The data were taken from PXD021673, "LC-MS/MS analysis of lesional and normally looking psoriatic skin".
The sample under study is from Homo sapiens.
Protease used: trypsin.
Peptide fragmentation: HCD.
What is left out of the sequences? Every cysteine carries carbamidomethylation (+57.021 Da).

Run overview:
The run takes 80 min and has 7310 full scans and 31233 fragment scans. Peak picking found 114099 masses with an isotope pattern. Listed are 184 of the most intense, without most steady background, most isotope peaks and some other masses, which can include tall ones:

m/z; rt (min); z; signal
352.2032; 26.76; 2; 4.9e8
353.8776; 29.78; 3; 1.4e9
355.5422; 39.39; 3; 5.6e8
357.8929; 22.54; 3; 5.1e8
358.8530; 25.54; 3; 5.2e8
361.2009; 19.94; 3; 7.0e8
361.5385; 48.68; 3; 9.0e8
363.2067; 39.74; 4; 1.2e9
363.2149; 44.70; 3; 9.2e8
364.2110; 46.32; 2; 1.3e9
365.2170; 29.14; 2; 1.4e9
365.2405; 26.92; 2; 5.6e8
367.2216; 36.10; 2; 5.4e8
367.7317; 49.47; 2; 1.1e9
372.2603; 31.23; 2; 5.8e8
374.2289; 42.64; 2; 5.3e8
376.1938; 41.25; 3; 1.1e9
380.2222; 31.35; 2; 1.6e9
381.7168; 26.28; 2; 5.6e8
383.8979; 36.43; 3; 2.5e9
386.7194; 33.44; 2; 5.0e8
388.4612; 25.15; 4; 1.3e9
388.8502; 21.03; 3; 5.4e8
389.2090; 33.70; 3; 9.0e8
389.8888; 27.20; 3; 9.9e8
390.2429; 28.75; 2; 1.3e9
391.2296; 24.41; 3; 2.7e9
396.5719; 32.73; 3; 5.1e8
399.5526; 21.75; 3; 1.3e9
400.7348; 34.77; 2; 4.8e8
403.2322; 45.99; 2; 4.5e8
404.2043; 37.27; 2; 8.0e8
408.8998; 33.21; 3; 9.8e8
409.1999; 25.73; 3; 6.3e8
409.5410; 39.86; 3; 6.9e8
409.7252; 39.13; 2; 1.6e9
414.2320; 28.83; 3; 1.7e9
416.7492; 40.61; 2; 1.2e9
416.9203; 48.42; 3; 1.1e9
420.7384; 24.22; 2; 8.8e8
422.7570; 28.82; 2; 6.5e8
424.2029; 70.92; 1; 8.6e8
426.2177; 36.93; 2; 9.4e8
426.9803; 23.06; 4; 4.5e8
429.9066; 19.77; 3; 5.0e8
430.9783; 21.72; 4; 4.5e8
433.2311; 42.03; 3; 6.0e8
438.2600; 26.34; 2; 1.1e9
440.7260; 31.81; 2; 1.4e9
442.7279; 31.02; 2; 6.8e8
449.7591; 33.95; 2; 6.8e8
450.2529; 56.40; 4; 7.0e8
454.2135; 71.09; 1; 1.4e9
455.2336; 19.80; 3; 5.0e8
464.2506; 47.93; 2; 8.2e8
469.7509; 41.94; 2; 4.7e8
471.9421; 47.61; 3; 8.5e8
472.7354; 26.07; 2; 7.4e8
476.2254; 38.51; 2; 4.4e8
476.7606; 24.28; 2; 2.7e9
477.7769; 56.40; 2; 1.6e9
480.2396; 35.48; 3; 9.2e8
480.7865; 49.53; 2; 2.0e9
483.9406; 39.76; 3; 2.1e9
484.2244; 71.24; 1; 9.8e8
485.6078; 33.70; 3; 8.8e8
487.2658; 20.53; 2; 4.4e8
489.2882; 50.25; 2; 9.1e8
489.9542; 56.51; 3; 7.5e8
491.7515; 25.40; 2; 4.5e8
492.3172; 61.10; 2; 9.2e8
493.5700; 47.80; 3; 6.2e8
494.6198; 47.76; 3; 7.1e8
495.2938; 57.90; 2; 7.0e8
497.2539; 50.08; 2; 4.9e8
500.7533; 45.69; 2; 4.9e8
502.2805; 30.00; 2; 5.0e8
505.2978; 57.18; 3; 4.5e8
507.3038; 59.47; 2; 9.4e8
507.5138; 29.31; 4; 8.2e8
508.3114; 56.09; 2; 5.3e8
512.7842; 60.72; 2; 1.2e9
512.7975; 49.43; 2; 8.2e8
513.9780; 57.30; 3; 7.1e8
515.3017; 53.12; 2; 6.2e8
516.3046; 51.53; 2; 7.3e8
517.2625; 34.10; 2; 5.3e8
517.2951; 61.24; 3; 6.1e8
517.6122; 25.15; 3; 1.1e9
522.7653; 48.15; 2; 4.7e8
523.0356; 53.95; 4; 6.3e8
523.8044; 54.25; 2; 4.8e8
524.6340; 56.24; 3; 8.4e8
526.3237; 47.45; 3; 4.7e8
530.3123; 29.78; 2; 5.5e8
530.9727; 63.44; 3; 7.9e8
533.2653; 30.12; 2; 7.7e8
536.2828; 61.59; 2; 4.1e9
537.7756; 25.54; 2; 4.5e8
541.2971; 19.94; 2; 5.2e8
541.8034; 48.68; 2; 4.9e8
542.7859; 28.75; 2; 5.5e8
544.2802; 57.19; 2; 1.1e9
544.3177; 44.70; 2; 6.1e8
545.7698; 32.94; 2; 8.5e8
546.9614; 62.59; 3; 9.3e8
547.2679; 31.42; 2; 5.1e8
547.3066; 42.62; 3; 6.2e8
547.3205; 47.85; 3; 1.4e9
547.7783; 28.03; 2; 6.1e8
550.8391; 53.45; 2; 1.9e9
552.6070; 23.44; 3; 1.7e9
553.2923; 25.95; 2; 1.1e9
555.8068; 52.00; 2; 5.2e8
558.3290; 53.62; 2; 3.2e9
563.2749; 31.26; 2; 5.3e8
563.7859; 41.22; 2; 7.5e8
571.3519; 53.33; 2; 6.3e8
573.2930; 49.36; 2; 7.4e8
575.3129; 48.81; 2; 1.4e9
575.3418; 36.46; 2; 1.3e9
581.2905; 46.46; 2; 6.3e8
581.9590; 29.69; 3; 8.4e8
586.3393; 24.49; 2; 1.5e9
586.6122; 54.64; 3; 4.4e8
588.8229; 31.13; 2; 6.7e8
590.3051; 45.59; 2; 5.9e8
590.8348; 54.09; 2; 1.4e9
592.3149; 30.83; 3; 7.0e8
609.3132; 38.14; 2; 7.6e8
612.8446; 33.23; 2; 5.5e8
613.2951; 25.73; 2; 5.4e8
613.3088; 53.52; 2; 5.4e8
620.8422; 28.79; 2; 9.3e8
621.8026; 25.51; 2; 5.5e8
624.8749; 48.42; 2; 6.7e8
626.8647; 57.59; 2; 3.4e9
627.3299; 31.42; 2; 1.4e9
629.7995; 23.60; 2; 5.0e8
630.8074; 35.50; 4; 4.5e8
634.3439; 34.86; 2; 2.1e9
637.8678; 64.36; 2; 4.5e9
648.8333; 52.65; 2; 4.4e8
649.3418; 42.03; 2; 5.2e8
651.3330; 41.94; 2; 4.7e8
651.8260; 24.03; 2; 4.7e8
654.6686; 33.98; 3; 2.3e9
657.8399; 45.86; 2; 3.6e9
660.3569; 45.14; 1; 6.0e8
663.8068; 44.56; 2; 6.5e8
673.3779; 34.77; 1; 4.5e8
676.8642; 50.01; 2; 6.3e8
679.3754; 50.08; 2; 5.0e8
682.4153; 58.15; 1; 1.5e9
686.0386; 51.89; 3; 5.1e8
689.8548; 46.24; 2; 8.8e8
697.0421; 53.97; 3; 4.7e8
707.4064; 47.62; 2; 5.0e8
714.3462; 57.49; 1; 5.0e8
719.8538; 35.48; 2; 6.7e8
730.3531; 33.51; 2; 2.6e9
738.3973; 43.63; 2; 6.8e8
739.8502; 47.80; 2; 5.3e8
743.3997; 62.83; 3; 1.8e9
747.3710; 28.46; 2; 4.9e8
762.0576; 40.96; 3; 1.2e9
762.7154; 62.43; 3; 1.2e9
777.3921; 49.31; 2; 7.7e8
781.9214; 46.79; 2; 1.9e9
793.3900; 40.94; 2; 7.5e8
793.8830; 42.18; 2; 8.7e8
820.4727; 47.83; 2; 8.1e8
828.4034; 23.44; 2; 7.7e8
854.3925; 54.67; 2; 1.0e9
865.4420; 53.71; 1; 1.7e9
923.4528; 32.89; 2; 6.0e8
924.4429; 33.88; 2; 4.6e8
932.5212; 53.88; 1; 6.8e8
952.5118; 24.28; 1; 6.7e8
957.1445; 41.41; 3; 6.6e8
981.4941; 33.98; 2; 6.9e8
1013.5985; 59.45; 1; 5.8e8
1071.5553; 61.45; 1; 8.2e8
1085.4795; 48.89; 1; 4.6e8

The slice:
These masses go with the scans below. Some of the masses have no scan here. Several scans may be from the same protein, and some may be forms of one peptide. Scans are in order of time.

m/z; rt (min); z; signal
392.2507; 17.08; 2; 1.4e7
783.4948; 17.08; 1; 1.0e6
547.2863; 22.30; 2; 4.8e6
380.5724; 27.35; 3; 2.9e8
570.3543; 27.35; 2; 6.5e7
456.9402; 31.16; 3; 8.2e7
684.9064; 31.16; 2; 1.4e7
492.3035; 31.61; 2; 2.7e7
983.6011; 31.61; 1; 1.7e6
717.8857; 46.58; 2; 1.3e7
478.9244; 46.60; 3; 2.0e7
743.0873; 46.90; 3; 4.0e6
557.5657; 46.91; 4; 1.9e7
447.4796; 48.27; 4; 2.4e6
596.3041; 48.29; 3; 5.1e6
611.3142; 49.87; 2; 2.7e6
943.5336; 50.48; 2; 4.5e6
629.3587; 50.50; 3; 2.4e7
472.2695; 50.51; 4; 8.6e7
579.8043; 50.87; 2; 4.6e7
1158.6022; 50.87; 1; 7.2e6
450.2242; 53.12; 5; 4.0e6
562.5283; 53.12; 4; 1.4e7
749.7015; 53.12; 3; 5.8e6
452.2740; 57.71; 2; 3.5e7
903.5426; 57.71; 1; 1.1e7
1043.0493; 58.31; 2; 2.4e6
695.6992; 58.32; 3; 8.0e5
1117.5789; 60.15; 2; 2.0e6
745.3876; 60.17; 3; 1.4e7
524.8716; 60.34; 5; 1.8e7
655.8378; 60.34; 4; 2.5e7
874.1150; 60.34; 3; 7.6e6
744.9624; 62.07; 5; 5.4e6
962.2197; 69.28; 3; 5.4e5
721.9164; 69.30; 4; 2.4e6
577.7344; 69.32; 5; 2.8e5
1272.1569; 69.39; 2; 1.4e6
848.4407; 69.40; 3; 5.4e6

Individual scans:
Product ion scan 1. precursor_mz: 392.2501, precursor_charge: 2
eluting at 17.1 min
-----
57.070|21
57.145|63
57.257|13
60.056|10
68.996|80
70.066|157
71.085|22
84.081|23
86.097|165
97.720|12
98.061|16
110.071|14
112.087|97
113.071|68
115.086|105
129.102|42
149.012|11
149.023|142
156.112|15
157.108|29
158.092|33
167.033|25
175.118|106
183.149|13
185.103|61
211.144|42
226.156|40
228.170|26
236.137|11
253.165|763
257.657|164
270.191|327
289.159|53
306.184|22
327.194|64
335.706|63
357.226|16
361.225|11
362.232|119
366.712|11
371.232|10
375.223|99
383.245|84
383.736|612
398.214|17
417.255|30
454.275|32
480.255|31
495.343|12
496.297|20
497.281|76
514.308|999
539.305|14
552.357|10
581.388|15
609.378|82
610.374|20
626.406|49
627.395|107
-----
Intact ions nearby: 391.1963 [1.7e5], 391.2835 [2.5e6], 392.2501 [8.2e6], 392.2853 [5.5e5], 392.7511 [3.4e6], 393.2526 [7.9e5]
What it could be: {"LRPKGGR": 0.99}
From: Collagen alpha-3(VI) chain (COL6A3, P12111)
Assigned peaks: {"y1": 175.118, "y3": 289.159, "y4": 417.255, "y5": 514.308, "y5^2+": 257.657, "y6^2+": 335.706, "b2": 270.191, "b4": 495.343, "b5": 552.357, "b6": 609.378, "y1-18": 157.108, "y1-17": 158.092, "y5-17": 497.281, "y6-17^2+": 327.194, "b2-17": 253.165, "a6": 581.388, "parent-18^2+": 383.245, "parent-17^2+": 383.736, "internal PK": 226.156, "immonium P": 70.066, "immonium K-17": 84.081, "immonium L/I": 86.097, "immonium R-17": 112.087}

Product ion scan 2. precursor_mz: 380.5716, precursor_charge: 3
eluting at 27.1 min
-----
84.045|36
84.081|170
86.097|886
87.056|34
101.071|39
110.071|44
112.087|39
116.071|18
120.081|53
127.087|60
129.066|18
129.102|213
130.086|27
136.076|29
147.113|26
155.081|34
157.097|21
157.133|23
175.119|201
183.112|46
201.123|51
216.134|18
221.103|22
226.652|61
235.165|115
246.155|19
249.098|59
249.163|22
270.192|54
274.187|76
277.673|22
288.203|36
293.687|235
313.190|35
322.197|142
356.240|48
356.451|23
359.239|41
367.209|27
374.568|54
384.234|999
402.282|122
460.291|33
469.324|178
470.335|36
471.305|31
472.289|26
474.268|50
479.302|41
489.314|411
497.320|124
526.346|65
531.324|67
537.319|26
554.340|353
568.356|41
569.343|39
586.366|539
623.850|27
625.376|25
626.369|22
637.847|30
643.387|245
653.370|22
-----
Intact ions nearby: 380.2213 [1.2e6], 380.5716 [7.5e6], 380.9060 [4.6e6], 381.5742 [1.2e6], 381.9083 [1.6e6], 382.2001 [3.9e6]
What it could be: {"RLNIGPSKVR": 0.99}
From: Collagen alpha-3(VI) chain (COL6A3, P12111)
Assigned peaks: {"y1": 175.119, "y2": 274.187, "y3": 402.282, "y4": 489.314, "y5": 586.366, "y5^2+": 293.687, "y6": 643.387, "y6^2+": 322.197, "b2": 270.192, "b3": 384.234, "b4": 497.320, "b4^2+": 249.163, "b5": 554.340, "b5^2+": 277.673, "y4-18": 471.305, "y4-17": 472.289, "y5-18": 568.356, "y5-17": 569.343, "y6-18": 625.376, "y6-18^2+": 313.190, "b2-17^2+": 127.087, "b3-17": 367.209, "b5-17": 537.319, "a3": 356.240, "a4": 469.324, "a5": 526.346, "parent-18^3+": 374.568, "internal GP": 155.081, "internal SK": 216.134, "immonium K-17": 84.081, "immonium L/I": 86.097, "immonium N": 87.056, "immonium R-17": 112.087}

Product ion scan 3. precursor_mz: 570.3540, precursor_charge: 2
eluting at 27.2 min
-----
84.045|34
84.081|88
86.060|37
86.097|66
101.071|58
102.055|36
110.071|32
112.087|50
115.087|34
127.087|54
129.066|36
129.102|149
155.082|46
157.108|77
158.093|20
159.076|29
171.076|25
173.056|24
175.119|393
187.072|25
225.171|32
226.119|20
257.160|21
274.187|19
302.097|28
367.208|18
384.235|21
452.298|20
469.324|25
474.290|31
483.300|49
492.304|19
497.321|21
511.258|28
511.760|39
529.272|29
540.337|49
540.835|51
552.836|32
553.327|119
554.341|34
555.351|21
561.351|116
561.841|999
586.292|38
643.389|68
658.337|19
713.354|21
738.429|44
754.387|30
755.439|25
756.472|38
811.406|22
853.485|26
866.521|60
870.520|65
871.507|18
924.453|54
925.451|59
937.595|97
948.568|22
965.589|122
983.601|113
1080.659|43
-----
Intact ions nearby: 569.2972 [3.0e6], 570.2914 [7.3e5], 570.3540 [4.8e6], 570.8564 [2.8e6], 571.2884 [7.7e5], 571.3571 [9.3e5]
The same neutral mass as scan 2, at another charge and at about the same time. Shared peaks include that scan's b3, b4, b5, y1, y2 and y6.
What it could be: {"RLNIGPSKVR": 0.99}
From: Collagen alpha-3(VI) chain (COL6A3, P12111)
Assigned peaks: {"y1": 175.119, "y2": 274.187, "y6": 643.389, "y7": 756.472, "y8": 870.520, "y9": 983.601, "y9^2+": 492.304, "b3": 384.235, "b4": 497.321, "b5": 554.341, "b7": 738.429, "b8": 866.521, "b9": 965.589, "b9^2+": 483.300, "y1-18": 157.108, "y1-17": 158.093, "y2-17": 257.160, "y8-17": 853.485, "b3-17": 367.208, "b9-17": 948.568, "b9-18^2+": 474.290, "a4": 469.324, "a9": 937.595, "parent-18^2+": 561.351, "parent-17^2+": 561.841, "internal GP-28": 127.087, "internal GP": 155.082, "immonium K-17": 84.081, "immonium L/I": 86.097, "immonium R-17": 112.087}

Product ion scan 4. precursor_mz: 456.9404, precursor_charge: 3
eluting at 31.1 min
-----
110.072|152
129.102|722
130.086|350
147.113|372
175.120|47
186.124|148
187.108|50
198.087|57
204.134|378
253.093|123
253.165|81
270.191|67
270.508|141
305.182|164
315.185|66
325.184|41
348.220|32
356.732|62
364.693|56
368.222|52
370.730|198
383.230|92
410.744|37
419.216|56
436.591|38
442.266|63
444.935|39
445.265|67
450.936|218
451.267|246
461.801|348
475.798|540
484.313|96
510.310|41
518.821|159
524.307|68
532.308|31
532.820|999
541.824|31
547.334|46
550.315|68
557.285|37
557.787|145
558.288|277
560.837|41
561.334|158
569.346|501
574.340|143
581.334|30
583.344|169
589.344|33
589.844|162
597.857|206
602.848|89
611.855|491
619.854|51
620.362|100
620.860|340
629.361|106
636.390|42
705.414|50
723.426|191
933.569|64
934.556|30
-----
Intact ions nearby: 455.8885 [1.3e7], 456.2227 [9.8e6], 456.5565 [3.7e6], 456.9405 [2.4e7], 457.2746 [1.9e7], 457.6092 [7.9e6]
What it could be: {"LRLRGGSPLNTGK": 0.99}
From: Collagen alpha-3(VI) chain (COL6A3, P12111)
Assigned peaks: {"y1": 147.113, "y2": 204.134, "y3": 305.182, "y5": 532.308, "y6": 629.361, "y6^2+": 315.185, "y11^2+": 550.315, "b2": 270.191, "b7^2+": 370.730, "b9^2+": 475.798, "b10^2+": 532.820, "b11^2+": 583.344, "b12^2+": 611.855, "y1-18": 129.102, "y1-17": 130.086, "y2-18": 186.124, "y2-17": 187.108, "y12-17^2+": 619.854, "b2-17": 253.165, "b6-17": 636.390, "b7-17": 723.426, "b8-17^2+": 410.744, "b9-17": 933.569, "b10-17^2+": 524.307, "b11-18^2+": 574.340, "b12-18^2+": 602.848, "parent-18^3+": 450.936, "parent-17^3+": 451.267}

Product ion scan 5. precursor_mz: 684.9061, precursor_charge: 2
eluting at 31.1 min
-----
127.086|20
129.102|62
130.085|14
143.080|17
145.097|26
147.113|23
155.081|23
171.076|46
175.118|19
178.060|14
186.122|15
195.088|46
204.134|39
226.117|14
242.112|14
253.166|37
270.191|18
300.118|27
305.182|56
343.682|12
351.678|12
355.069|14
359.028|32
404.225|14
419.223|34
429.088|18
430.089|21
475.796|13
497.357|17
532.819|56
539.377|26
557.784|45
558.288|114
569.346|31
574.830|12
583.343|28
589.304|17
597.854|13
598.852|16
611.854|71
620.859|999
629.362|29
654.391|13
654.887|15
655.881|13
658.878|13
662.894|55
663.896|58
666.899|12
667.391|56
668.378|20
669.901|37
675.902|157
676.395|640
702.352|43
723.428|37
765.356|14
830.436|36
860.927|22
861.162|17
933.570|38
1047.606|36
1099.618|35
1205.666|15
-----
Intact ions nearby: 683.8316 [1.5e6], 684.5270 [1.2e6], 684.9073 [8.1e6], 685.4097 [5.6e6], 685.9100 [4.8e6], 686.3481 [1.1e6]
Same neutral mass as scan 4, at another charge and at about the same time. Recurring here: that scan's b9^2+, b10^2+, b11^2+, b12^2+, y1, y2, y3 and y6.
What it could be: {"LRLRGGSPLNTGK": 0.99}
From: Collagen alpha-3(VI) chain (COL6A3, P12111)
Assigned peaks: {"y1": 147.113, "y2": 204.134, "y3": 305.182, "y4": 419.223, "y6": 629.362, "y9": 830.436, "y11": 1099.618, "b2": 270.191, "b4": 539.377, "b9^2+": 475.796, "b10^2+": 532.819, "b11^2+": 583.343, "b12^2+": 611.854, "y1-18": 129.102, "y1-17": 130.085, "y2-18": 186.122, "b2-17": 253.166, "b7-17": 723.428, "b9-17": 933.570, "b10-17": 1047.606, "b11-17^2+": 574.830, "b12-17": 1205.666, "parent-18^2+": 675.902, "parent-17^2+": 676.395, "internal GSP": 242.112}

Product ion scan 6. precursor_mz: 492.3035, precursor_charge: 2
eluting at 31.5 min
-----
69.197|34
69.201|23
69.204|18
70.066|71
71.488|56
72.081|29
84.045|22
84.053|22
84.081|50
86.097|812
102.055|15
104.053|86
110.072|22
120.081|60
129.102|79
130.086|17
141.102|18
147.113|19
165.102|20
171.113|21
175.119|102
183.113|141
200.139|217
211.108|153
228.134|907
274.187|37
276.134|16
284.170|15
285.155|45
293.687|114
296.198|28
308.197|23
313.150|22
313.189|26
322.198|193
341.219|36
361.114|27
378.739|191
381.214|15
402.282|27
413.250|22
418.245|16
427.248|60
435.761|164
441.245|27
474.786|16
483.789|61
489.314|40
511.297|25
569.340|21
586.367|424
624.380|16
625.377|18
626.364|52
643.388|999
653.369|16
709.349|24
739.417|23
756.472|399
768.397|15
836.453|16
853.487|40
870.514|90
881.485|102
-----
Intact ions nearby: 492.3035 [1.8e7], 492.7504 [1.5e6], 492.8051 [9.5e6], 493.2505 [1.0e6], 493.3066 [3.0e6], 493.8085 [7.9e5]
Compared with scan 2, the neutral mass is about 156.10 Da lighter. Recurring here: that scan's y1, y2, y3, y4, y5, y5^2+, y6 and y6^2+. Moved by the same mass: scan 2's b3 to 228.134 (b2 here), b4 to 341.219 (b3 here).
What it could be: {"LNIGPSKVR": 0.99}
From: Collagen alpha-3(VI) chain (COL6A3, P12111)
Assigned peaks: {"y1": 175.119, "y2": 274.187, "y3": 402.282, "y4": 489.314, "y5": 586.367, "y5^2+": 293.687, "y6": 643.388, "y6^2+": 322.198, "y7": 756.472, "y7^2+": 378.739, "y8": 870.514, "y8^2+": 435.761, "b2": 228.134, "b3": 341.219, "y5-17": 569.340, "y6-18": 625.377, "y6-17": 626.364, "y6-18^2+": 313.189, "y8-17": 853.487, "y8-17^2+": 427.248, "b2-17": 211.108, "b4-17": 381.214, "a2": 200.139, "parent-17^2+": 483.789, "internal IG": 171.113, "internal NIG": 285.155, "immonium P": 70.066, "immonium V": 72.081, "immonium K-17": 84.081, "immonium L/I": 86.097}

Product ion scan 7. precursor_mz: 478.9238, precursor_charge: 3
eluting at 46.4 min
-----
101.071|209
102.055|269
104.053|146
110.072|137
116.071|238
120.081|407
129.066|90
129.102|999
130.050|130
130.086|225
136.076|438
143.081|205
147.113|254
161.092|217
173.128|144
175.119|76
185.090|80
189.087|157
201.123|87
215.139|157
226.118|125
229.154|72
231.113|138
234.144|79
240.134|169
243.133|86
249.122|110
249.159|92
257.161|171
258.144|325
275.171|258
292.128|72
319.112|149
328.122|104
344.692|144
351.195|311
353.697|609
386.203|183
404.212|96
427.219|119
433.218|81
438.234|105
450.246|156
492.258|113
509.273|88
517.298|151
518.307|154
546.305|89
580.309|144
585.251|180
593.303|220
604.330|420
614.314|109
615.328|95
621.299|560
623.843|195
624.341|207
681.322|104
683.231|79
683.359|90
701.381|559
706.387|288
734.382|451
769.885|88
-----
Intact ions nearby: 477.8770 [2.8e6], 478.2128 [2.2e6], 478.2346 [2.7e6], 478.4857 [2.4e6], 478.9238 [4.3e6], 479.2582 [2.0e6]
What it could be: {"STFRELPSLEQK": 0.99}
From: Collagen alpha-3(VI) chain (COL6A3, P12111)
Assigned peaks: {"y1": 147.113, "y2": 275.171, "y3": 404.212, "y4": 517.298, "y5": 604.330, "y6": 701.381, "y6^2+": 351.195, "y10^2+": 623.843, "b2": 189.087, "b4": 492.258, "b5": 621.299, "b6": 734.382, "y1-18": 129.102, "y1-17": 130.086, "y2-18": 257.161, "y2-17": 258.144, "y3-18": 386.203, "y10-17^2+": 615.328, "a2": 161.092, "a5": 593.303, "a6": 706.387, "internal ELPS": 427.219, "internal FRE": 433.218, "internal FREL": 546.305, "immonium Q": 101.071, "immonium E": 102.055, "immonium F": 120.081, "y10^2+ iso1": 624.341}

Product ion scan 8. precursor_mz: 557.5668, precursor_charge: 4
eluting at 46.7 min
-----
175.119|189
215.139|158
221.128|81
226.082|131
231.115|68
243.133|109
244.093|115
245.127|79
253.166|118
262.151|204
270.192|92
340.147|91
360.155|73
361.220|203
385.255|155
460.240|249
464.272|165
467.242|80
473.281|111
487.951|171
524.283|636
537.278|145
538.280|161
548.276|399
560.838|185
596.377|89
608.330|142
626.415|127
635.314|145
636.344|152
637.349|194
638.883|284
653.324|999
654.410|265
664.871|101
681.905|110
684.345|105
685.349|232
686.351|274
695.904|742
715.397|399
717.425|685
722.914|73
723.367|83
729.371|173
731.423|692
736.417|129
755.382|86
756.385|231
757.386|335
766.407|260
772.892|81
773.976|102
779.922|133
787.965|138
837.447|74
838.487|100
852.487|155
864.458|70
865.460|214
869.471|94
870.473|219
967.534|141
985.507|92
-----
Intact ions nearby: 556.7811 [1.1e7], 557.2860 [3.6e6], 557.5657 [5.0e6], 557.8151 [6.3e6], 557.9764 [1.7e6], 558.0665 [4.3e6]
What it could be: {"LRPKGGRQINVGNALEYVSR": 0.99}
From: Collagen alpha-3(VI) chain (COL6A3, P12111)
Assigned peaks: {"y1": 175.119, "y2": 262.151, "y3": 361.220, "y4": 524.283, "y5": 653.324, "y6": 766.407, "y7": 837.447, "b2": 270.192, "b10^2+": 560.838, "b12^2+": 638.883, "b13^2+": 695.904, "b13^3+": 464.272, "b14^2+": 731.423, "b14^3+": 487.951, "b15^2+": 787.965, "b16^2+": 852.487, "y2-17": 245.127, "y5-18": 635.314, "y8-18^2+": 467.242, "y13-17^2+": 723.367, "b2-17": 253.166, "b14-17^2+": 722.914, "internal LE-28": 215.139, "internal LE": 243.133}

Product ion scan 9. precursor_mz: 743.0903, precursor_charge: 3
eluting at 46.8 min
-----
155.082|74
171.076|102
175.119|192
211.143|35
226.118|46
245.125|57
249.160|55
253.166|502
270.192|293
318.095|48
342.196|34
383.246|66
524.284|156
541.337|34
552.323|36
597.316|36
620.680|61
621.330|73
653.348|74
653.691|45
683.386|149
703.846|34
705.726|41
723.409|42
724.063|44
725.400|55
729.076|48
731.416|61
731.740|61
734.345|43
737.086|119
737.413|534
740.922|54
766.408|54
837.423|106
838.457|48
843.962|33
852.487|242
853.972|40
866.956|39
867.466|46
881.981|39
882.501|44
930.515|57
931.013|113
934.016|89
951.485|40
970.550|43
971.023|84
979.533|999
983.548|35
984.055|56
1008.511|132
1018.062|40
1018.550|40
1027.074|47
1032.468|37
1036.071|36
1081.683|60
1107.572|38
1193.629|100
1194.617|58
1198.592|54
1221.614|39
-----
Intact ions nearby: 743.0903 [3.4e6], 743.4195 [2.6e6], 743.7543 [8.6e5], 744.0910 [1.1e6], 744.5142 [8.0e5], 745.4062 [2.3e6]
Same neutral mass as scan 8, at another charge and at about the same time. Shared peaks include that scan's b2, b14^2+, b16^2+, y1, y4 and y6.
What it could be: {"LRPKGGRQINVGNALEYVSR": 0.90}
From: Collagen alpha-3(VI) chain (COL6A3, P12111)
Assigned peaks: {"y1": 175.119, "y4": 524.284, "y6": 766.408, "y8": 951.485, "y9": 1008.511, "y10": 1107.572, "y11": 1221.614, "y15^2+": 838.457, "y16^2+": 866.956, "y17^2+": 931.013, "y18^2+": 979.533, "b2": 270.192, "b7^2+": 383.246, "b14^2+": 731.416, "b16^2+": 852.487, "b17^2+": 934.016, "b18^2+": 983.548, "b19^2+": 1027.074, "y2-17": 245.125, "y18-17^2+": 971.023, "b2-17": 253.166, "b10-17^2+": 552.323, "b16-17^2+": 843.962, "b19-18^2+": 1018.062, "b19-17^2+": 1018.550, "parent-18^3+": 737.086, "parent-17^3+": 737.413, "y16^2+ iso1": 867.466, "b18^2+ iso1": 984.055}

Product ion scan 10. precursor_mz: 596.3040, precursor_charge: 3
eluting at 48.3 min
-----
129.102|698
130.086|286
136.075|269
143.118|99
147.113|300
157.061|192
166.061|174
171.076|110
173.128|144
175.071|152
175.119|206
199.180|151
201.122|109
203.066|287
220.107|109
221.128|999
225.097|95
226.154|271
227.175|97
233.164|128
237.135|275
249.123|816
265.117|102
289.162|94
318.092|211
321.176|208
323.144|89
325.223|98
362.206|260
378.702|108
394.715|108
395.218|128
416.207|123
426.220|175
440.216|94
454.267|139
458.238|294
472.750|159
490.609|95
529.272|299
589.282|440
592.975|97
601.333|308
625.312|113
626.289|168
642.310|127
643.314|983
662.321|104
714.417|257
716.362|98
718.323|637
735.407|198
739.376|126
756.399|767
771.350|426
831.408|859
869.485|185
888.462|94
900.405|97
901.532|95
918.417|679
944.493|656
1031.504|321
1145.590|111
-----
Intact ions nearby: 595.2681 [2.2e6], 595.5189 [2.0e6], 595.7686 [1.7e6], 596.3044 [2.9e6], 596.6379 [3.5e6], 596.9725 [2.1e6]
What it could be: {"SDDPKVEFLLNAHSSK": 0.99}
From: Collagen alpha-3(VI) chain (COL6A3, P12111)
Assigned peaks: {"y1": 147.113, "y3": 321.176, "y4": 458.238, "y5": 529.272, "y6": 643.314, "y7": 756.399, "y7^2+": 378.702, "y8": 869.485, "y10": 1145.590, "y13^2+": 735.407, "y13^3+": 490.609, "b2": 203.066, "b3": 318.092, "b6": 642.310, "b7": 771.350, "b8": 918.417, "b9": 1031.504, "y1-18": 129.102, "y1-17": 130.086, "y6-17": 626.289, "y7-17": 739.376, "b8-18": 900.405, "a2": 175.071, "internal NAH": 323.144, "internal PKV": 325.223, "internal PKVE": 454.267, "internal PKVEF": 601.333, "internal PKVEFL": 714.417}

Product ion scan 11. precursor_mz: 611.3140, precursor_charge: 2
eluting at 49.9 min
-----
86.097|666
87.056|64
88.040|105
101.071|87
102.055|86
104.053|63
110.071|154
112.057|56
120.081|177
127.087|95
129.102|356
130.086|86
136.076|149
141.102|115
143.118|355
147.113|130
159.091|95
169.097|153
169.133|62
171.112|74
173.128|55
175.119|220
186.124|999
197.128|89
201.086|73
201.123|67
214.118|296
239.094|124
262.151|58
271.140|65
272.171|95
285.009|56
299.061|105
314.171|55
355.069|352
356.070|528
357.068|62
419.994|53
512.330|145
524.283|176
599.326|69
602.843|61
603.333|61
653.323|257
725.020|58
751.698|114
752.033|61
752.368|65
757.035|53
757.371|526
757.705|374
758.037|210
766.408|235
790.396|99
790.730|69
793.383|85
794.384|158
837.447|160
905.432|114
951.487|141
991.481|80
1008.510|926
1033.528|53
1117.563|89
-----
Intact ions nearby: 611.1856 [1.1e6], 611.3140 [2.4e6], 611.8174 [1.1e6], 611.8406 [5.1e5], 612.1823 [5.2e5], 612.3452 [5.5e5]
Compared with scan 8, this peptide measures about 1005.62 Da lighter. Shared peaks include scan 8's y1, y2, y4, y5, y6 and y7.
What it could be: {"NVGNALEYVSR": 0.99}
From: Collagen alpha-3(VI) chain (COL6A3, P12111)
Assigned peaks: {"y1": 175.119, "y2": 262.151, "y4": 524.283, "y5": 653.323, "y6": 766.408, "y7": 837.447, "y8": 951.487, "y9": 1008.510, "b2": 214.118, "b3": 271.140, "y9-17": 991.481, "a1": 87.056, "a2": 186.124, "internal ALE": 314.171, "immonium L/I": 86.097, "immonium E": 102.055, "immonium Y": 136.076}

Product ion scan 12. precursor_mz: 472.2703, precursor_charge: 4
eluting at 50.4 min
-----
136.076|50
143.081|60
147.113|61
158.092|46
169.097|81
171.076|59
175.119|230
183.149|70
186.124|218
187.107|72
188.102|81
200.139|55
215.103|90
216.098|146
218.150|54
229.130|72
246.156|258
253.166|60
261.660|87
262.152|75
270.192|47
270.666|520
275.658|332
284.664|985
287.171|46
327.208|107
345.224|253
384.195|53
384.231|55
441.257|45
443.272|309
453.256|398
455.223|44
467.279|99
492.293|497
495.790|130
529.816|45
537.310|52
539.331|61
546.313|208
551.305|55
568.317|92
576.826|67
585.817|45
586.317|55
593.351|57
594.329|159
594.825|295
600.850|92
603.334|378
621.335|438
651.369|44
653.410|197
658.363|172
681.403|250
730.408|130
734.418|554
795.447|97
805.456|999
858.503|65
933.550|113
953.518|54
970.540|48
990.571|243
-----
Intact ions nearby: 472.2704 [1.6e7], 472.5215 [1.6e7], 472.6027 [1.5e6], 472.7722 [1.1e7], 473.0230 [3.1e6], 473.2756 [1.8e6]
What it could be: {"LRGGSPLNTGKALEFVAR": 0.99}
From: Collagen alpha-3(VI) chain (COL6A3, P12111)
Assigned peaks: {"y1": 175.119, "y2": 246.156, "y3": 345.224, "y4": 492.293, "y5": 621.335, "y6": 734.418, "y7": 805.456, "y8": 933.550, "y8^2+": 467.279, "y9": 990.571, "y9^2+": 495.790, "y10^2+": 546.313, "y11^2+": 603.334, "b2": 270.192, "b4": 384.231, "b6": 568.317, "b6^2+": 284.664, "b7": 681.403, "b8": 795.447, "b10": 953.518, "b12^2+": 576.826, "y1-17": 158.092, "y2-17": 229.130, "y10-18^2+": 537.310, "y11-18^2+": 594.329, "y11-17^2+": 594.825, "y12-17^2+": 651.369, "b2-17": 253.166, "b5-18": 453.256, "b6-18^2+": 275.658, "a7": 653.410, "internal GK": 186.124, "internal NT-28": 188.102, "internal KA": 200.139, "internal NT": 216.098, "internal TGK": 287.171}

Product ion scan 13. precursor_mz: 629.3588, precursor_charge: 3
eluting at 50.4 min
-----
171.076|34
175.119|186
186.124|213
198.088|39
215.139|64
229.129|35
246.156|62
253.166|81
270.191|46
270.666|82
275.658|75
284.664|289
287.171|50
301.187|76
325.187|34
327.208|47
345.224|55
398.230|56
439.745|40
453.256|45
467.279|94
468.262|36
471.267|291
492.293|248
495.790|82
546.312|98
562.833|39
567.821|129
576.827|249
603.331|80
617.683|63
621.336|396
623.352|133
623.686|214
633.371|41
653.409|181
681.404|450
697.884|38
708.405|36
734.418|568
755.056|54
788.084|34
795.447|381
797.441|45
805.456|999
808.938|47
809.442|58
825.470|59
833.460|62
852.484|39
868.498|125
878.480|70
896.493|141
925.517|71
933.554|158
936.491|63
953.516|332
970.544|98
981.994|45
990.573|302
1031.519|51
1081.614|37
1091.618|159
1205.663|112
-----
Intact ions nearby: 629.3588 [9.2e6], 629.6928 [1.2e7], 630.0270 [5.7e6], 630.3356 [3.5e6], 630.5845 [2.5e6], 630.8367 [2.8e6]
The same neutral mass as scan 12, in a different charge state and at about the same time. The peaks in common include that scan's y6, y7, y8, y8^2+, y9, y9^2+, y10^2+ and y11^2+.
What it could be: {"LRGGSPLNTGKALEFVAR": 0.99}
From: Collagen alpha-3(VI) chain (COL6A3, P12111)
Assigned peaks: {"y1": 175.119, "y2": 246.156, "y3": 345.224, "y4": 492.293, "y5": 621.336, "y6": 734.418, "y7": 805.456, "y8": 933.554, "y8^2+": 467.279, "y9": 990.573, "y9^2+": 495.790, "y10": 1091.618, "y10^2+": 546.312, "y11": 1205.663, "y11^2+": 603.331, "y13^2+": 708.405, "y16^2+": 808.938, "b2": 270.191, "b5": 471.267, "b6^2+": 284.664, "b7": 681.404, "b8": 795.447, "b8^2+": 398.230, "b9": 896.493, "b10": 953.516, "b11": 1081.614, "b12^2+": 576.827, "b13^2+": 633.371, "b14^2+": 697.884, "y2-17": 229.129, "b2-17": 253.166, "b5-18": 453.256, "b6-18^2+": 275.658, "b9-18": 878.480, "b9-18^2+": 439.745, "b10-17": 936.491, "b12-18^2+": 567.821, "a7": 653.409, "a9": 868.498, "a10": 925.517, "parent-18^3+": 623.352, "parent-17^3+": 623.686, "internal GK": 186.124, "internal TGK": 287.171, "internal PLN": 325.187, "y16^2+ iso1": 809.442}

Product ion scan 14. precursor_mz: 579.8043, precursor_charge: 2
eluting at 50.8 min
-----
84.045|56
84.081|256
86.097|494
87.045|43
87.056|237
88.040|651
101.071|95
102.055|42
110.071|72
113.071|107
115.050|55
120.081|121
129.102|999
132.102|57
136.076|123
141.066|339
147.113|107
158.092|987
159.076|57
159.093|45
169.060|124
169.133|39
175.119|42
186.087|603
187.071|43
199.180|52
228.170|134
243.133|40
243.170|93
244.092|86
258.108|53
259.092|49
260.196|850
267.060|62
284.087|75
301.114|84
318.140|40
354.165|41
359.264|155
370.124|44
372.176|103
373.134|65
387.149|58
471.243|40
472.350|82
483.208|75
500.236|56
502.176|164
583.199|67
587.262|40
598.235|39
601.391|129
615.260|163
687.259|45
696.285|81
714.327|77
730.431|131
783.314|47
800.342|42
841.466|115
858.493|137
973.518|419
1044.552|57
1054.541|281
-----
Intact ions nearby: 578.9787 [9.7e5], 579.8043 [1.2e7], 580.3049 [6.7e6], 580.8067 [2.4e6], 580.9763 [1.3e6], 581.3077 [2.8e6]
What it could be: {"NADQEELVKI": 0.99}
From: Collagen alpha-3(VI) chain (COL6A3, P12111)
Assigned peaks: {"y1": 132.102, "y2": 260.196, "y3": 359.264, "y4": 472.350, "y5": 601.391, "y6": 730.431, "y7": 858.493, "y8": 973.518, "y9": 1044.552, "b2": 186.087, "b3": 301.114, "b6": 687.259, "b7": 800.342, "y2-17": 243.170, "y7-17": 841.466, "b2-17": 169.060, "b3-17": 284.087, "b7-17": 783.314, "a1": 87.056, "a2": 158.092, "internal AD-28": 159.076, "internal AD": 187.071, "internal VK": 228.170, "internal EL": 243.133, "internal DQ": 244.092, "internal QE": 258.108, "internal EE": 259.092, "internal EEL-18": 354.165, "internal EEL": 372.176, "internal DQE": 373.134, "internal QEE": 387.149, "internal EELV": 471.243, "internal QEEL": 500.236, "internal DQEE": 502.176, "immonium E-18": 84.045, "immonium K-17": 84.081, "immonium L/I": 86.097, "immonium D": 88.040, "immonium Q": 101.071, "immonium E": 102.055}

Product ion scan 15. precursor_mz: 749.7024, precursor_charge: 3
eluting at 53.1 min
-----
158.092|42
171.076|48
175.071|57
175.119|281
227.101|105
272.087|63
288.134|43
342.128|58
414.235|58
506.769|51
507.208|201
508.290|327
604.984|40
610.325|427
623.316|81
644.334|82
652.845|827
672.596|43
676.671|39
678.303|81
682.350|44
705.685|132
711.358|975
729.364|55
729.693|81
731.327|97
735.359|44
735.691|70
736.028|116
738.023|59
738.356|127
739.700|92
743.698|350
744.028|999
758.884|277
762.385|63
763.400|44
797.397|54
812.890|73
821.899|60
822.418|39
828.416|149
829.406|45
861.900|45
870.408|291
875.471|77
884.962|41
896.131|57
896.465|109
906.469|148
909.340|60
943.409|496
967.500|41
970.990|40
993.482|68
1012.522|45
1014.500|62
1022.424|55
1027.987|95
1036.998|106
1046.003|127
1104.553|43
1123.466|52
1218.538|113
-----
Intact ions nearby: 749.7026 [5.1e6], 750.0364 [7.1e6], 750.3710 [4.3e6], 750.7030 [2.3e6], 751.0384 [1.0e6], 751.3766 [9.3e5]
What it could be: {"DSSEGVRPDGFAHIRDFVSR": 0.90}
From: Collagen alpha-3(VI) chain (COL6A3, P12111)
Assigned peaks: {"y1": 175.119, "y4": 508.290, "y5": 623.316, "y11^2+": 652.845, "y13^2+": 758.884, "y18^3+": 682.350, "y19^3+": 711.358, "b7": 731.327, "b9": 943.409, "b12": 1218.538, "b13^2+": 678.303, "b15^2+": 812.890, "b16^2+": 870.408, "b18^2+": 993.482, "b19^2+": 1036.998, "y1-17": 158.092, "y6-17": 762.385, "y7-17": 875.471, "y8-17": 1012.522, "y8-17^2+": 506.769, "y11-17^2+": 644.334, "y14-17^2+": 828.416, "y16-17^2+": 906.469, "y17-17^2+": 970.990, "y18-17^2+": 1014.500, "b3-18": 272.087, "b16-17^2+": 861.900, "b19-18^2+": 1027.987, "a2": 175.071, "parent-18^3+": 743.698, "parent-17^3+": 744.028}

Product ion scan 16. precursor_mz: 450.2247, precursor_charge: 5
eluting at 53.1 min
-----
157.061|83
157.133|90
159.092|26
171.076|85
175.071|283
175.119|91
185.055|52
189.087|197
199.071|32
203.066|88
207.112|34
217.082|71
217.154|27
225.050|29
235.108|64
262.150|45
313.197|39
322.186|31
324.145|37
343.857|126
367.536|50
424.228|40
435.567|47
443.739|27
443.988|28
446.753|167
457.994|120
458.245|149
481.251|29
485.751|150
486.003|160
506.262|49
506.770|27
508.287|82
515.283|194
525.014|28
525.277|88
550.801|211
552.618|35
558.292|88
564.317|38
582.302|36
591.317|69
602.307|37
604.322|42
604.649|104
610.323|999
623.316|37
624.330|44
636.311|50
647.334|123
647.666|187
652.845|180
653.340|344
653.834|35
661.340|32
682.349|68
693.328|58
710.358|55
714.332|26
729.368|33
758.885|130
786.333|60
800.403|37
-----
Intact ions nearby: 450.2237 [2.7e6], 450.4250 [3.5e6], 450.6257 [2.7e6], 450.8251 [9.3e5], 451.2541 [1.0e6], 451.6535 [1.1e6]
Same neutral mass as scan 15, in a different charge state and at about the same time. Shared peaks include that scan's y1, y4, y5, y11^2+, y13^2+ and y18^3+.
What it could be: {"DSSEGVRPDGFAHIRDFVSR": 0.99}
From: Collagen alpha-3(VI) chain (COL6A3, P12111)
Assigned peaks: {"y1": 175.119, "y2": 262.150, "y4": 508.287, "y5": 623.316, "y7^2+": 446.753, "y8^2+": 515.283, "y8^3+": 343.857, "y9^2+": 550.801, "y9^3+": 367.536, "y10^2+": 624.330, "y11^2+": 652.845, "y11^3+": 435.567, "y12^2+": 710.358, "y13^2+": 758.885, "y13^3+": 506.262, "y14^3+": 558.292, "y15^3+": 591.317, "y16^3+": 610.323, "y17^3+": 653.340, "y18^3+": 682.349, "b2": 203.066, "y8-17^2+": 506.770, "b2-18": 185.055, "a2": 175.071, "internal SE-28": 189.087, "internal SE-18": 199.071, "internal SE": 217.082, "internal GVR": 313.197, "internal AHI": 322.186}

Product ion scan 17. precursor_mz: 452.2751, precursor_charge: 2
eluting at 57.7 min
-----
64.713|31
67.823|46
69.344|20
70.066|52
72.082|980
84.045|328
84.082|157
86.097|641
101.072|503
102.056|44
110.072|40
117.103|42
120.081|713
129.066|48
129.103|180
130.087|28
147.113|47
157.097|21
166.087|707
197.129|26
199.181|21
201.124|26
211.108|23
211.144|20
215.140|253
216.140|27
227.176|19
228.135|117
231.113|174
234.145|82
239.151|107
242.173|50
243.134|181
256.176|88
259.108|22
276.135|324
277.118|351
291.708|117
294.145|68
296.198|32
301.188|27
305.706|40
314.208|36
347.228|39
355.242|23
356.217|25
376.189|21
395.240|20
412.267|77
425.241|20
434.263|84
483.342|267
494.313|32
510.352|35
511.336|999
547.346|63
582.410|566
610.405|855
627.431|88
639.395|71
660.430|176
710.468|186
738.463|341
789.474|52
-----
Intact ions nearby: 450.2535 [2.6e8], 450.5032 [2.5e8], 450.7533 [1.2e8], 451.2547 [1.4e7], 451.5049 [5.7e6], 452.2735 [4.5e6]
What it could be: {"VRVGVVQF": 0.99}
From: Collagen alpha-3(VI) chain (COL6A3, P12111)
Assigned peaks: {"y1": 166.087, "y2": 294.145, "b2": 256.176, "b3": 355.242, "b4": 412.267, "b5": 511.336, "b6": 610.405, "b6^2+": 305.706, "b7": 738.463, "y2-18": 276.135, "y2-17": 277.118, "y3-17": 376.189, "b2-17": 239.151, "b4-17": 395.240, "b5-17": 494.313, "a5": 483.342, "a6": 582.410, "a7": 710.468, "internal VG-28": 129.103, "internal VG": 157.097, "internal VQ": 228.135, "immonium V": 72.082, "immonium Q-17": 84.045, "immonium Q": 101.072, "immonium F": 120.081}

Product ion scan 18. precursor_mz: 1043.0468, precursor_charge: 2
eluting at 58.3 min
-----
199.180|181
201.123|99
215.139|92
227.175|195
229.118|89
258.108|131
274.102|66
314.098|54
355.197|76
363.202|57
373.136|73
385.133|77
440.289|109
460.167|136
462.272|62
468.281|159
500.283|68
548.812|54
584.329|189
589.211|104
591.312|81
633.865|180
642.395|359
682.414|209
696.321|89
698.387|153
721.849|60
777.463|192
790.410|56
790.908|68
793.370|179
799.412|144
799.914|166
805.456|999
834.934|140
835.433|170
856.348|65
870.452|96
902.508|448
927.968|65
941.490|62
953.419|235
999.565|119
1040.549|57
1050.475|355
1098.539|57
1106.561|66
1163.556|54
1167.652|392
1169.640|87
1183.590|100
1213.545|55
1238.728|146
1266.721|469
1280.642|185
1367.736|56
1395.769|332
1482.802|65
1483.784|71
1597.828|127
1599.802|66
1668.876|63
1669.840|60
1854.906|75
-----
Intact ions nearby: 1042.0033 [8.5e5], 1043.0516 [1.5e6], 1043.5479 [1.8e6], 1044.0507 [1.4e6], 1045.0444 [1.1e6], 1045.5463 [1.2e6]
What it could be: {"LLASTRYPPPAVESDAADIV": 0.99}
From: Collagen alpha-3(VI) chain (COL6A3, P12111)
Assigned peaks: {"y12": 1183.590, "y13": 1280.642, "y15": 1599.802, "b2": 227.175, "b6": 642.395, "b7": 805.456, "b8": 902.508, "b9": 999.565, "b10^2+": 548.812, "b11": 1167.652, "b11^2+": 584.329, "b12": 1266.721, "b12^2+": 633.865, "b13": 1395.769, "b13^2+": 698.387, "b14": 1482.802, "b15": 1597.828, "b15^2+": 799.412, "b16": 1668.876, "b16^2+": 834.934, "b17^2+": 870.452, "b18": 1854.906, "b18^2+": 927.968, "b5-18": 468.281, "b15-18^2+": 790.410, "b15-17^2+": 790.908, "a2": 199.180, "a7": 777.463, "a12": 1238.728, "internal VE-28": 201.123, "internal VE": 229.118, "internal DAA": 258.108, "internal SDA": 274.102, "internal PPPA": 363.202, "internal DAAD": 373.136, "internal PPPAV": 462.272, "internal PPPAVE": 591.312, "b15^2+ iso1": 799.914, "b16^2+ iso1": 835.433}

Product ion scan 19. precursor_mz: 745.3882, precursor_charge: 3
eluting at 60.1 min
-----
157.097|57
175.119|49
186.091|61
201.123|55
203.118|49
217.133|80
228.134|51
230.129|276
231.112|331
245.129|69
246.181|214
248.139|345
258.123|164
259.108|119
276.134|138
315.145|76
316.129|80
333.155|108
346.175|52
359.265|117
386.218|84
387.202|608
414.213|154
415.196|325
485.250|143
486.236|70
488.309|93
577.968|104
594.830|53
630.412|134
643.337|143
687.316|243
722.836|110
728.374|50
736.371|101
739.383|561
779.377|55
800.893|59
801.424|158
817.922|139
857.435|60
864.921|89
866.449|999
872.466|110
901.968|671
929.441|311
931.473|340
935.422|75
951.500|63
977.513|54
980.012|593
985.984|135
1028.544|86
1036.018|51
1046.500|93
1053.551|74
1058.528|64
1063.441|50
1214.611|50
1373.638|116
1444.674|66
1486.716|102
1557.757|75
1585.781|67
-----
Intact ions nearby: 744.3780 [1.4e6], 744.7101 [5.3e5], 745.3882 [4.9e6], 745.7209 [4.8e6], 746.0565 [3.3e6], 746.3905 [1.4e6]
What it could be: {"QFGVAPFTIARN(+0.98)ADQEELVK": 0.95}
From: Collagen alpha-3(VI) chain (COL6A3, P12111)
Assigned peaks: {"y2": 246.181, "y3": 359.265, "y4": 488.309, "y8": 931.473, "y9": 1046.500, "y14^2+": 817.922, "y15^2+": 866.449, "y16^2+": 901.968, "y17^2+": 951.500, "y18^2+": 980.012, "y19^2+": 1053.551, "b2": 276.134, "b3": 333.155, "b11^2+": 594.830, "b2-18": 258.123, "b2-17": 259.108, "b3-18": 315.145, "b3-17": 316.129, "b4-18": 414.213, "b4-17": 415.196, "b5-18": 485.250, "b5-17": 486.236, "b12-18^2+": 643.337, "b14-18^2+": 736.371, "b15-17^2+": 800.893, "b16-18^2+": 864.921, "b17-18^2+": 929.441, "b18-18^2+": 985.984, "b19-17^2+": 1036.018, "a2": 248.139, "parent-18^3+": 739.383, "internal GV": 157.097, "internal PF-28": 217.133, "internal GVA": 228.134, "internal PF": 245.129, "internal PFT": 346.175}

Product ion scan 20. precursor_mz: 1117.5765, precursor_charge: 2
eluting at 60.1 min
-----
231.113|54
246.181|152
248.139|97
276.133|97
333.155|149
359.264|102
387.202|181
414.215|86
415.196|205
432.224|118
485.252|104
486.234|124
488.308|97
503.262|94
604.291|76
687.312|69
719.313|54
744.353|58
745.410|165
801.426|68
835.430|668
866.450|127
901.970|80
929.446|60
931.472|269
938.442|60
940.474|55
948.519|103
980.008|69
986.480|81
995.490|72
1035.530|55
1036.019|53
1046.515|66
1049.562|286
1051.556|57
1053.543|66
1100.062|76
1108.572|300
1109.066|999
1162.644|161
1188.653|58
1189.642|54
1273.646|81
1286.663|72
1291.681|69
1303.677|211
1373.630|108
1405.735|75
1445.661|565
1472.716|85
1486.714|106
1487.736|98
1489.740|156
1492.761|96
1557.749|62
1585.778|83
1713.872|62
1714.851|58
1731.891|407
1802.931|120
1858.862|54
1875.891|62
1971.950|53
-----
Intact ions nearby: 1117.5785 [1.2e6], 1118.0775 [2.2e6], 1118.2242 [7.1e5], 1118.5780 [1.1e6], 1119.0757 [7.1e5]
The same neutral mass as scan 19, at another charge and at about the same time. Recurring here: scan 19's y2, y3, y4, y8, y15^2+, y16^2+, y18^2+ and y19^2+.
What it could be: {"QFGVAPFTIARN(+0.98)ADQEELVK": 0.98}
From: Collagen alpha-3(VI) chain (COL6A3, P12111)
Assigned peaks: {"y2": 246.181, "y3": 359.264, "y4": 488.308, "y6": 745.410, "y8": 931.472, "y11": 1273.646, "y15": 1731.891, "y15^2+": 866.450, "y16": 1802.931, "y16^2+": 901.970, "y18^2+": 980.008, "y19^2+": 1053.543, "b2": 276.133, "b3": 333.155, "b4": 432.224, "b5": 503.262, "b11": 1188.653, "b12": 1303.677, "b14": 1489.740, "b17": 1875.891, "b17^2+": 938.442, "y15-18": 1713.872, "y15-17": 1714.851, "b4-18": 414.215, "b4-17": 415.196, "b5-18": 485.252, "b5-17": 486.234, "b12-17": 1286.663, "b14-17": 1472.716, "b17-17": 1858.862, "b17-18^2+": 929.446, "b18-17": 1971.950, "b18-17^2+": 986.480, "b19-18^2+": 1035.530, "b19-17^2+": 1036.019, "a2": 248.139, "parent-18^2+": 1108.572, "parent-17^2+": 1109.066}

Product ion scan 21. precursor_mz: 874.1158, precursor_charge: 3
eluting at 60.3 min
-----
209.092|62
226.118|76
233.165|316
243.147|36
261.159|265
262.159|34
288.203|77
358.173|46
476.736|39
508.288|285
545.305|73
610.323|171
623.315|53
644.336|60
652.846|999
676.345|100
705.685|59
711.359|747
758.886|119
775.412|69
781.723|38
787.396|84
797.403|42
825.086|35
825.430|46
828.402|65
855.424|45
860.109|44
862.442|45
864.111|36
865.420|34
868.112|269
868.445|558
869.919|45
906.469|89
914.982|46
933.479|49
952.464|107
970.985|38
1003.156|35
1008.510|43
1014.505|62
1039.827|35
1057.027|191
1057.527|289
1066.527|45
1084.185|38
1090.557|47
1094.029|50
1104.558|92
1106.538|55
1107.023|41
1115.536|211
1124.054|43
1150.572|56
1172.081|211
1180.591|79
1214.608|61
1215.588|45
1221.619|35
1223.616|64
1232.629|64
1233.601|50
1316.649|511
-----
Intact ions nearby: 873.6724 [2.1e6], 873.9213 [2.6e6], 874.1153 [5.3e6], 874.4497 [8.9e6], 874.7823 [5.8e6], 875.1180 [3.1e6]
Relative to scan 16, the neutral mass is about 373.24 Da heavier. Recurring here: that scan's y4, y5, y11^2+ and y13^2+.
What it could be: {"FLIDSSEGVRPDGFAHIRDFVSR": 0.90}
From: Collagen alpha-3(VI) chain (COL6A3, P12111)
Assigned peaks: {"y4": 508.288, "y5": 623.315, "y11^2+": 652.846, "y13^2+": 758.886, "y16^2+": 914.982, "y19^2+": 1066.527, "y20^2+": 1124.054, "y21^2+": 1180.591, "y21^3+": 787.396, "y22^3+": 825.086, "b2": 261.159, "b12": 1316.649, "b19^2+": 1057.027, "b22^2+": 1223.616, "y11-17^2+": 644.336, "y16-17^2+": 906.469, "y17-17^2+": 970.985, "y18-17^2+": 1014.505, "y19-18^2+": 1057.527, "y20-17^2+": 1115.536, "y21-17^2+": 1172.081, "b2-18": 243.147, "b22-18^2+": 1214.608, "a2": 233.165, "parent-18^3+": 868.112, "parent-17^3+": 868.445}

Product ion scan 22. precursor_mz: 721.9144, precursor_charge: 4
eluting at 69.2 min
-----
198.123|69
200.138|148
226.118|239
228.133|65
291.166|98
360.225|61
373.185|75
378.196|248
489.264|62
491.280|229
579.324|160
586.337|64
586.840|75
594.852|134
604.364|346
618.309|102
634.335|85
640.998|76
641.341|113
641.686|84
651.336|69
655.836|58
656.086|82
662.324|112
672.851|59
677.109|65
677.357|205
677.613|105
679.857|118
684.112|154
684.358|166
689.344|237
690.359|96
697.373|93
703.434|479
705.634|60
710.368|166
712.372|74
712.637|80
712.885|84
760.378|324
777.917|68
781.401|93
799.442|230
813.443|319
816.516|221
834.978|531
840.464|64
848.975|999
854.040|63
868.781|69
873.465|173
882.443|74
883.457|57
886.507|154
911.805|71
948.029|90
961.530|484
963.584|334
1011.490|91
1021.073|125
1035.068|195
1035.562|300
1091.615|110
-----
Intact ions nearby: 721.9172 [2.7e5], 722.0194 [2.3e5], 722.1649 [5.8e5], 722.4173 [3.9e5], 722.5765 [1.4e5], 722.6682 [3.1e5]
What it could be: {"NIFKRPLGSRIEEGVPQFLVLISSGK": 0.90}
From: Collagen alpha-3(VI) chain (COL6A3, P12111)
Assigned peaks: {"y3": 291.166, "y4": 378.196, "y5": 491.280, "y6": 604.364, "y7": 703.434, "y8": 816.516, "y9": 963.584, "y11^2+": 594.852, "y24^3+": 886.507, "b2": 228.133, "b14^2+": 799.442, "b15^2+": 848.975, "b17^2+": 961.530, "b18^2+": 1035.068, "b19^2+": 1091.615, "y11-17^2+": 586.337, "b15-17^2+": 840.464, "a2": 200.138, "internal PQ-28": 198.123, "internal PQ": 226.118, "internal FLV": 360.225, "internal PQF": 373.185, "y11-17^2+ iso1": 586.840, "b18^2+ iso1": 1035.562}

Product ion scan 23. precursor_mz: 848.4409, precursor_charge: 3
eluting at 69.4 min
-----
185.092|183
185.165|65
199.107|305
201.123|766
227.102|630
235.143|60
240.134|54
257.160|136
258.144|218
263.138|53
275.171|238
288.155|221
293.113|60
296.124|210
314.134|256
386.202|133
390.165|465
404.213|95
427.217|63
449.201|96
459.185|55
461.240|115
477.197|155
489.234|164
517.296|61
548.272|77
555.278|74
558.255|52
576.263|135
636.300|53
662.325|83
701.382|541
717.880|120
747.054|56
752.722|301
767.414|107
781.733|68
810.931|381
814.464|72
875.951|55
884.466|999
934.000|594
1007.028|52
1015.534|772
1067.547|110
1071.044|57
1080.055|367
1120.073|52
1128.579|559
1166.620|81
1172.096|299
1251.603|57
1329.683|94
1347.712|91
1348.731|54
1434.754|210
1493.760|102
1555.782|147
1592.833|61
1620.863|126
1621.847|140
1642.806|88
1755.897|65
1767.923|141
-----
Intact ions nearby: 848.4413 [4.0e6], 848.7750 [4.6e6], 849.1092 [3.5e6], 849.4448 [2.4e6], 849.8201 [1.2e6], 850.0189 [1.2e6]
Relative to scan 7, the neutral mass is about 1108.55 Da heavier. Recurring here: that scan's y2, y3, y4 and y6.
What it could be: {"SLSPEYVFSVSTFRELPSLEQK": 0.99}
From: Collagen alpha-3(VI) chain (COL6A3, P12111)
Assigned peaks: {"y2": 275.171, "y3": 404.213, "y4": 517.296, "y6": 701.382, "y7": 814.464, "y12": 1434.754, "y12^2+": 717.880, "y13^2+": 767.414, "y14": 1620.863, "y14^2+": 810.931, "y15": 1767.923, "y15^2+": 884.466, "y16^2+": 934.000, "y17^2+": 1015.534, "y18^2+": 1080.055, "y19^2+": 1128.579, "y19^3+": 752.722, "y20^2+": 1172.096, "y20^3+": 781.733, "b2": 201.123, "b3": 288.155, "y2-18": 257.160, "y2-17": 258.144, "y3-18": 386.202, "y15-17^2+": 875.951, "y18-18^2+": 1071.044, "y19-17^2+": 1120.073, "internal SP": 185.092, "internal PE-28": 199.107, "internal PE": 227.102, "internal YV-28": 235.143, "internal YV": 263.138, "internal EY": 293.113, "internal SPE-18": 296.124, "internal SPE": 314.134, "internal PEY": 390.165, "internal LSPE": 427.217, "internal SPEY": 477.197, "internal PEYV": 489.234, "internal PSLEQ": 555.278, "internal PEYVF": 636.300}

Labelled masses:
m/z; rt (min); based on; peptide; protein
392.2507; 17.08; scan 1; LRPKGGR; COL6A3
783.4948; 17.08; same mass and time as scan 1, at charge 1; LRPKGGR; COL6A3
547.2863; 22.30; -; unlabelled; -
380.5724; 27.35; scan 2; RLNIGPSKVR; COL6A3
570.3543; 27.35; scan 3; RLNIGPSKVR; COL6A3
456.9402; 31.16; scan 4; LRLRGGSPLNTGK; COL6A3
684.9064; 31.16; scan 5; LRLRGGSPLNTGK; COL6A3
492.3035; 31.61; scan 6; LNIGPSKVR; COL6A3
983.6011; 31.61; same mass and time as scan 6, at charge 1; LNIGPSKVR; COL6A3
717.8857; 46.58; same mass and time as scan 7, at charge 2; STFRELPSLEQK; COL6A3
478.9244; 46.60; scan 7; STFRELPSLEQK; COL6A3
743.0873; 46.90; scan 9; LRPKGGRQINVGNALEYVSR; COL6A3
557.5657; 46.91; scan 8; LRPKGGRQINVGNALEYVSR; COL6A3
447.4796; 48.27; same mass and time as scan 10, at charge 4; SDDPKVEFLLNAHSSK; COL6A3
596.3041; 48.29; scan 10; SDDPKVEFLLNAHSSK; COL6A3
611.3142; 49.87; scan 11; NVGNALEYVSR; COL6A3
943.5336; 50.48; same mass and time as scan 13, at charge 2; LRGGSPLNTGKALEFVAR; COL6A3
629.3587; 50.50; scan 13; LRGGSPLNTGKALEFVAR; COL6A3
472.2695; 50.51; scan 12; LRGGSPLNTGKALEFVAR; COL6A3
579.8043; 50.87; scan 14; NADQEELVKI; COL6A3
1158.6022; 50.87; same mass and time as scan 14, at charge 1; NADQEELVKI; COL6A3
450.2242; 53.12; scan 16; DSSEGVRPDGFAHIRDFVSR; COL6A3
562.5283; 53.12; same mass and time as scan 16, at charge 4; DSSEGVRPDGFAHIRDFVSR; COL6A3
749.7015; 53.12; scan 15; DSSEGVRPDGFAHIRDFVSR; COL6A3
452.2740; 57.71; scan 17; VRVGVVQF; COL6A3
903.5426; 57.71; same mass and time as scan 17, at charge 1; VRVGVVQF; COL6A3
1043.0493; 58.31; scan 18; LLASTRYPPPAVESDAADIV; COL6A3
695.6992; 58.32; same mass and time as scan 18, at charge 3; LLASTRYPPPAVESDAADIV; COL6A3
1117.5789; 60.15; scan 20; QFGVAPFTIARN(+0.98)ADQEELVK; COL6A3
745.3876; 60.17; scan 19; QFGVAPFTIARN(+0.98)ADQEELVK; COL6A3
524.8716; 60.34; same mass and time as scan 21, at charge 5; FLIDSSEGVRPDGFAHIRDFVSR; COL6A3
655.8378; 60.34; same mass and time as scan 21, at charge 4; FLIDSSEGVRPDGFAHIRDFVSR; COL6A3
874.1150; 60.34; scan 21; FLIDSSEGVRPDGFAHIRDFVSR; COL6A3
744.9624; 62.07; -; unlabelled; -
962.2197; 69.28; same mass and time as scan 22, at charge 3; NIFKRPLGSRIEEGVPQFLVLISSGK; COL6A3
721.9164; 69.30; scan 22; NIFKRPLGSRIEEGVPQFLVLISSGK; COL6A3
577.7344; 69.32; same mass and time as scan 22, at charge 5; NIFKRPLGSRIEEGVPQFLVLISSGK; COL6A3
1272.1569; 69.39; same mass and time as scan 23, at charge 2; SLSPEYVFSVSTFRELPSLEQK; COL6A3
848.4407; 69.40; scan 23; SLSPEYVFSVSTFRELPSLEQK; COL6A3

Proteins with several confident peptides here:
- Scans 1, 2, 3, 4, 5, 6, 7, 8, 9, 10, 11, 12, 13, 14, 15, 16, 17, 18, 19, 20, 21, 22 and 23: 17 peptides of Collagen alpha-3(VI) chain (COL6A3, P12111). These scans cover residues 1277-1292, 1302-1347, 1361-1403, 1419-1461, 1465-1480 and 1506-1525 of its 3177 residues.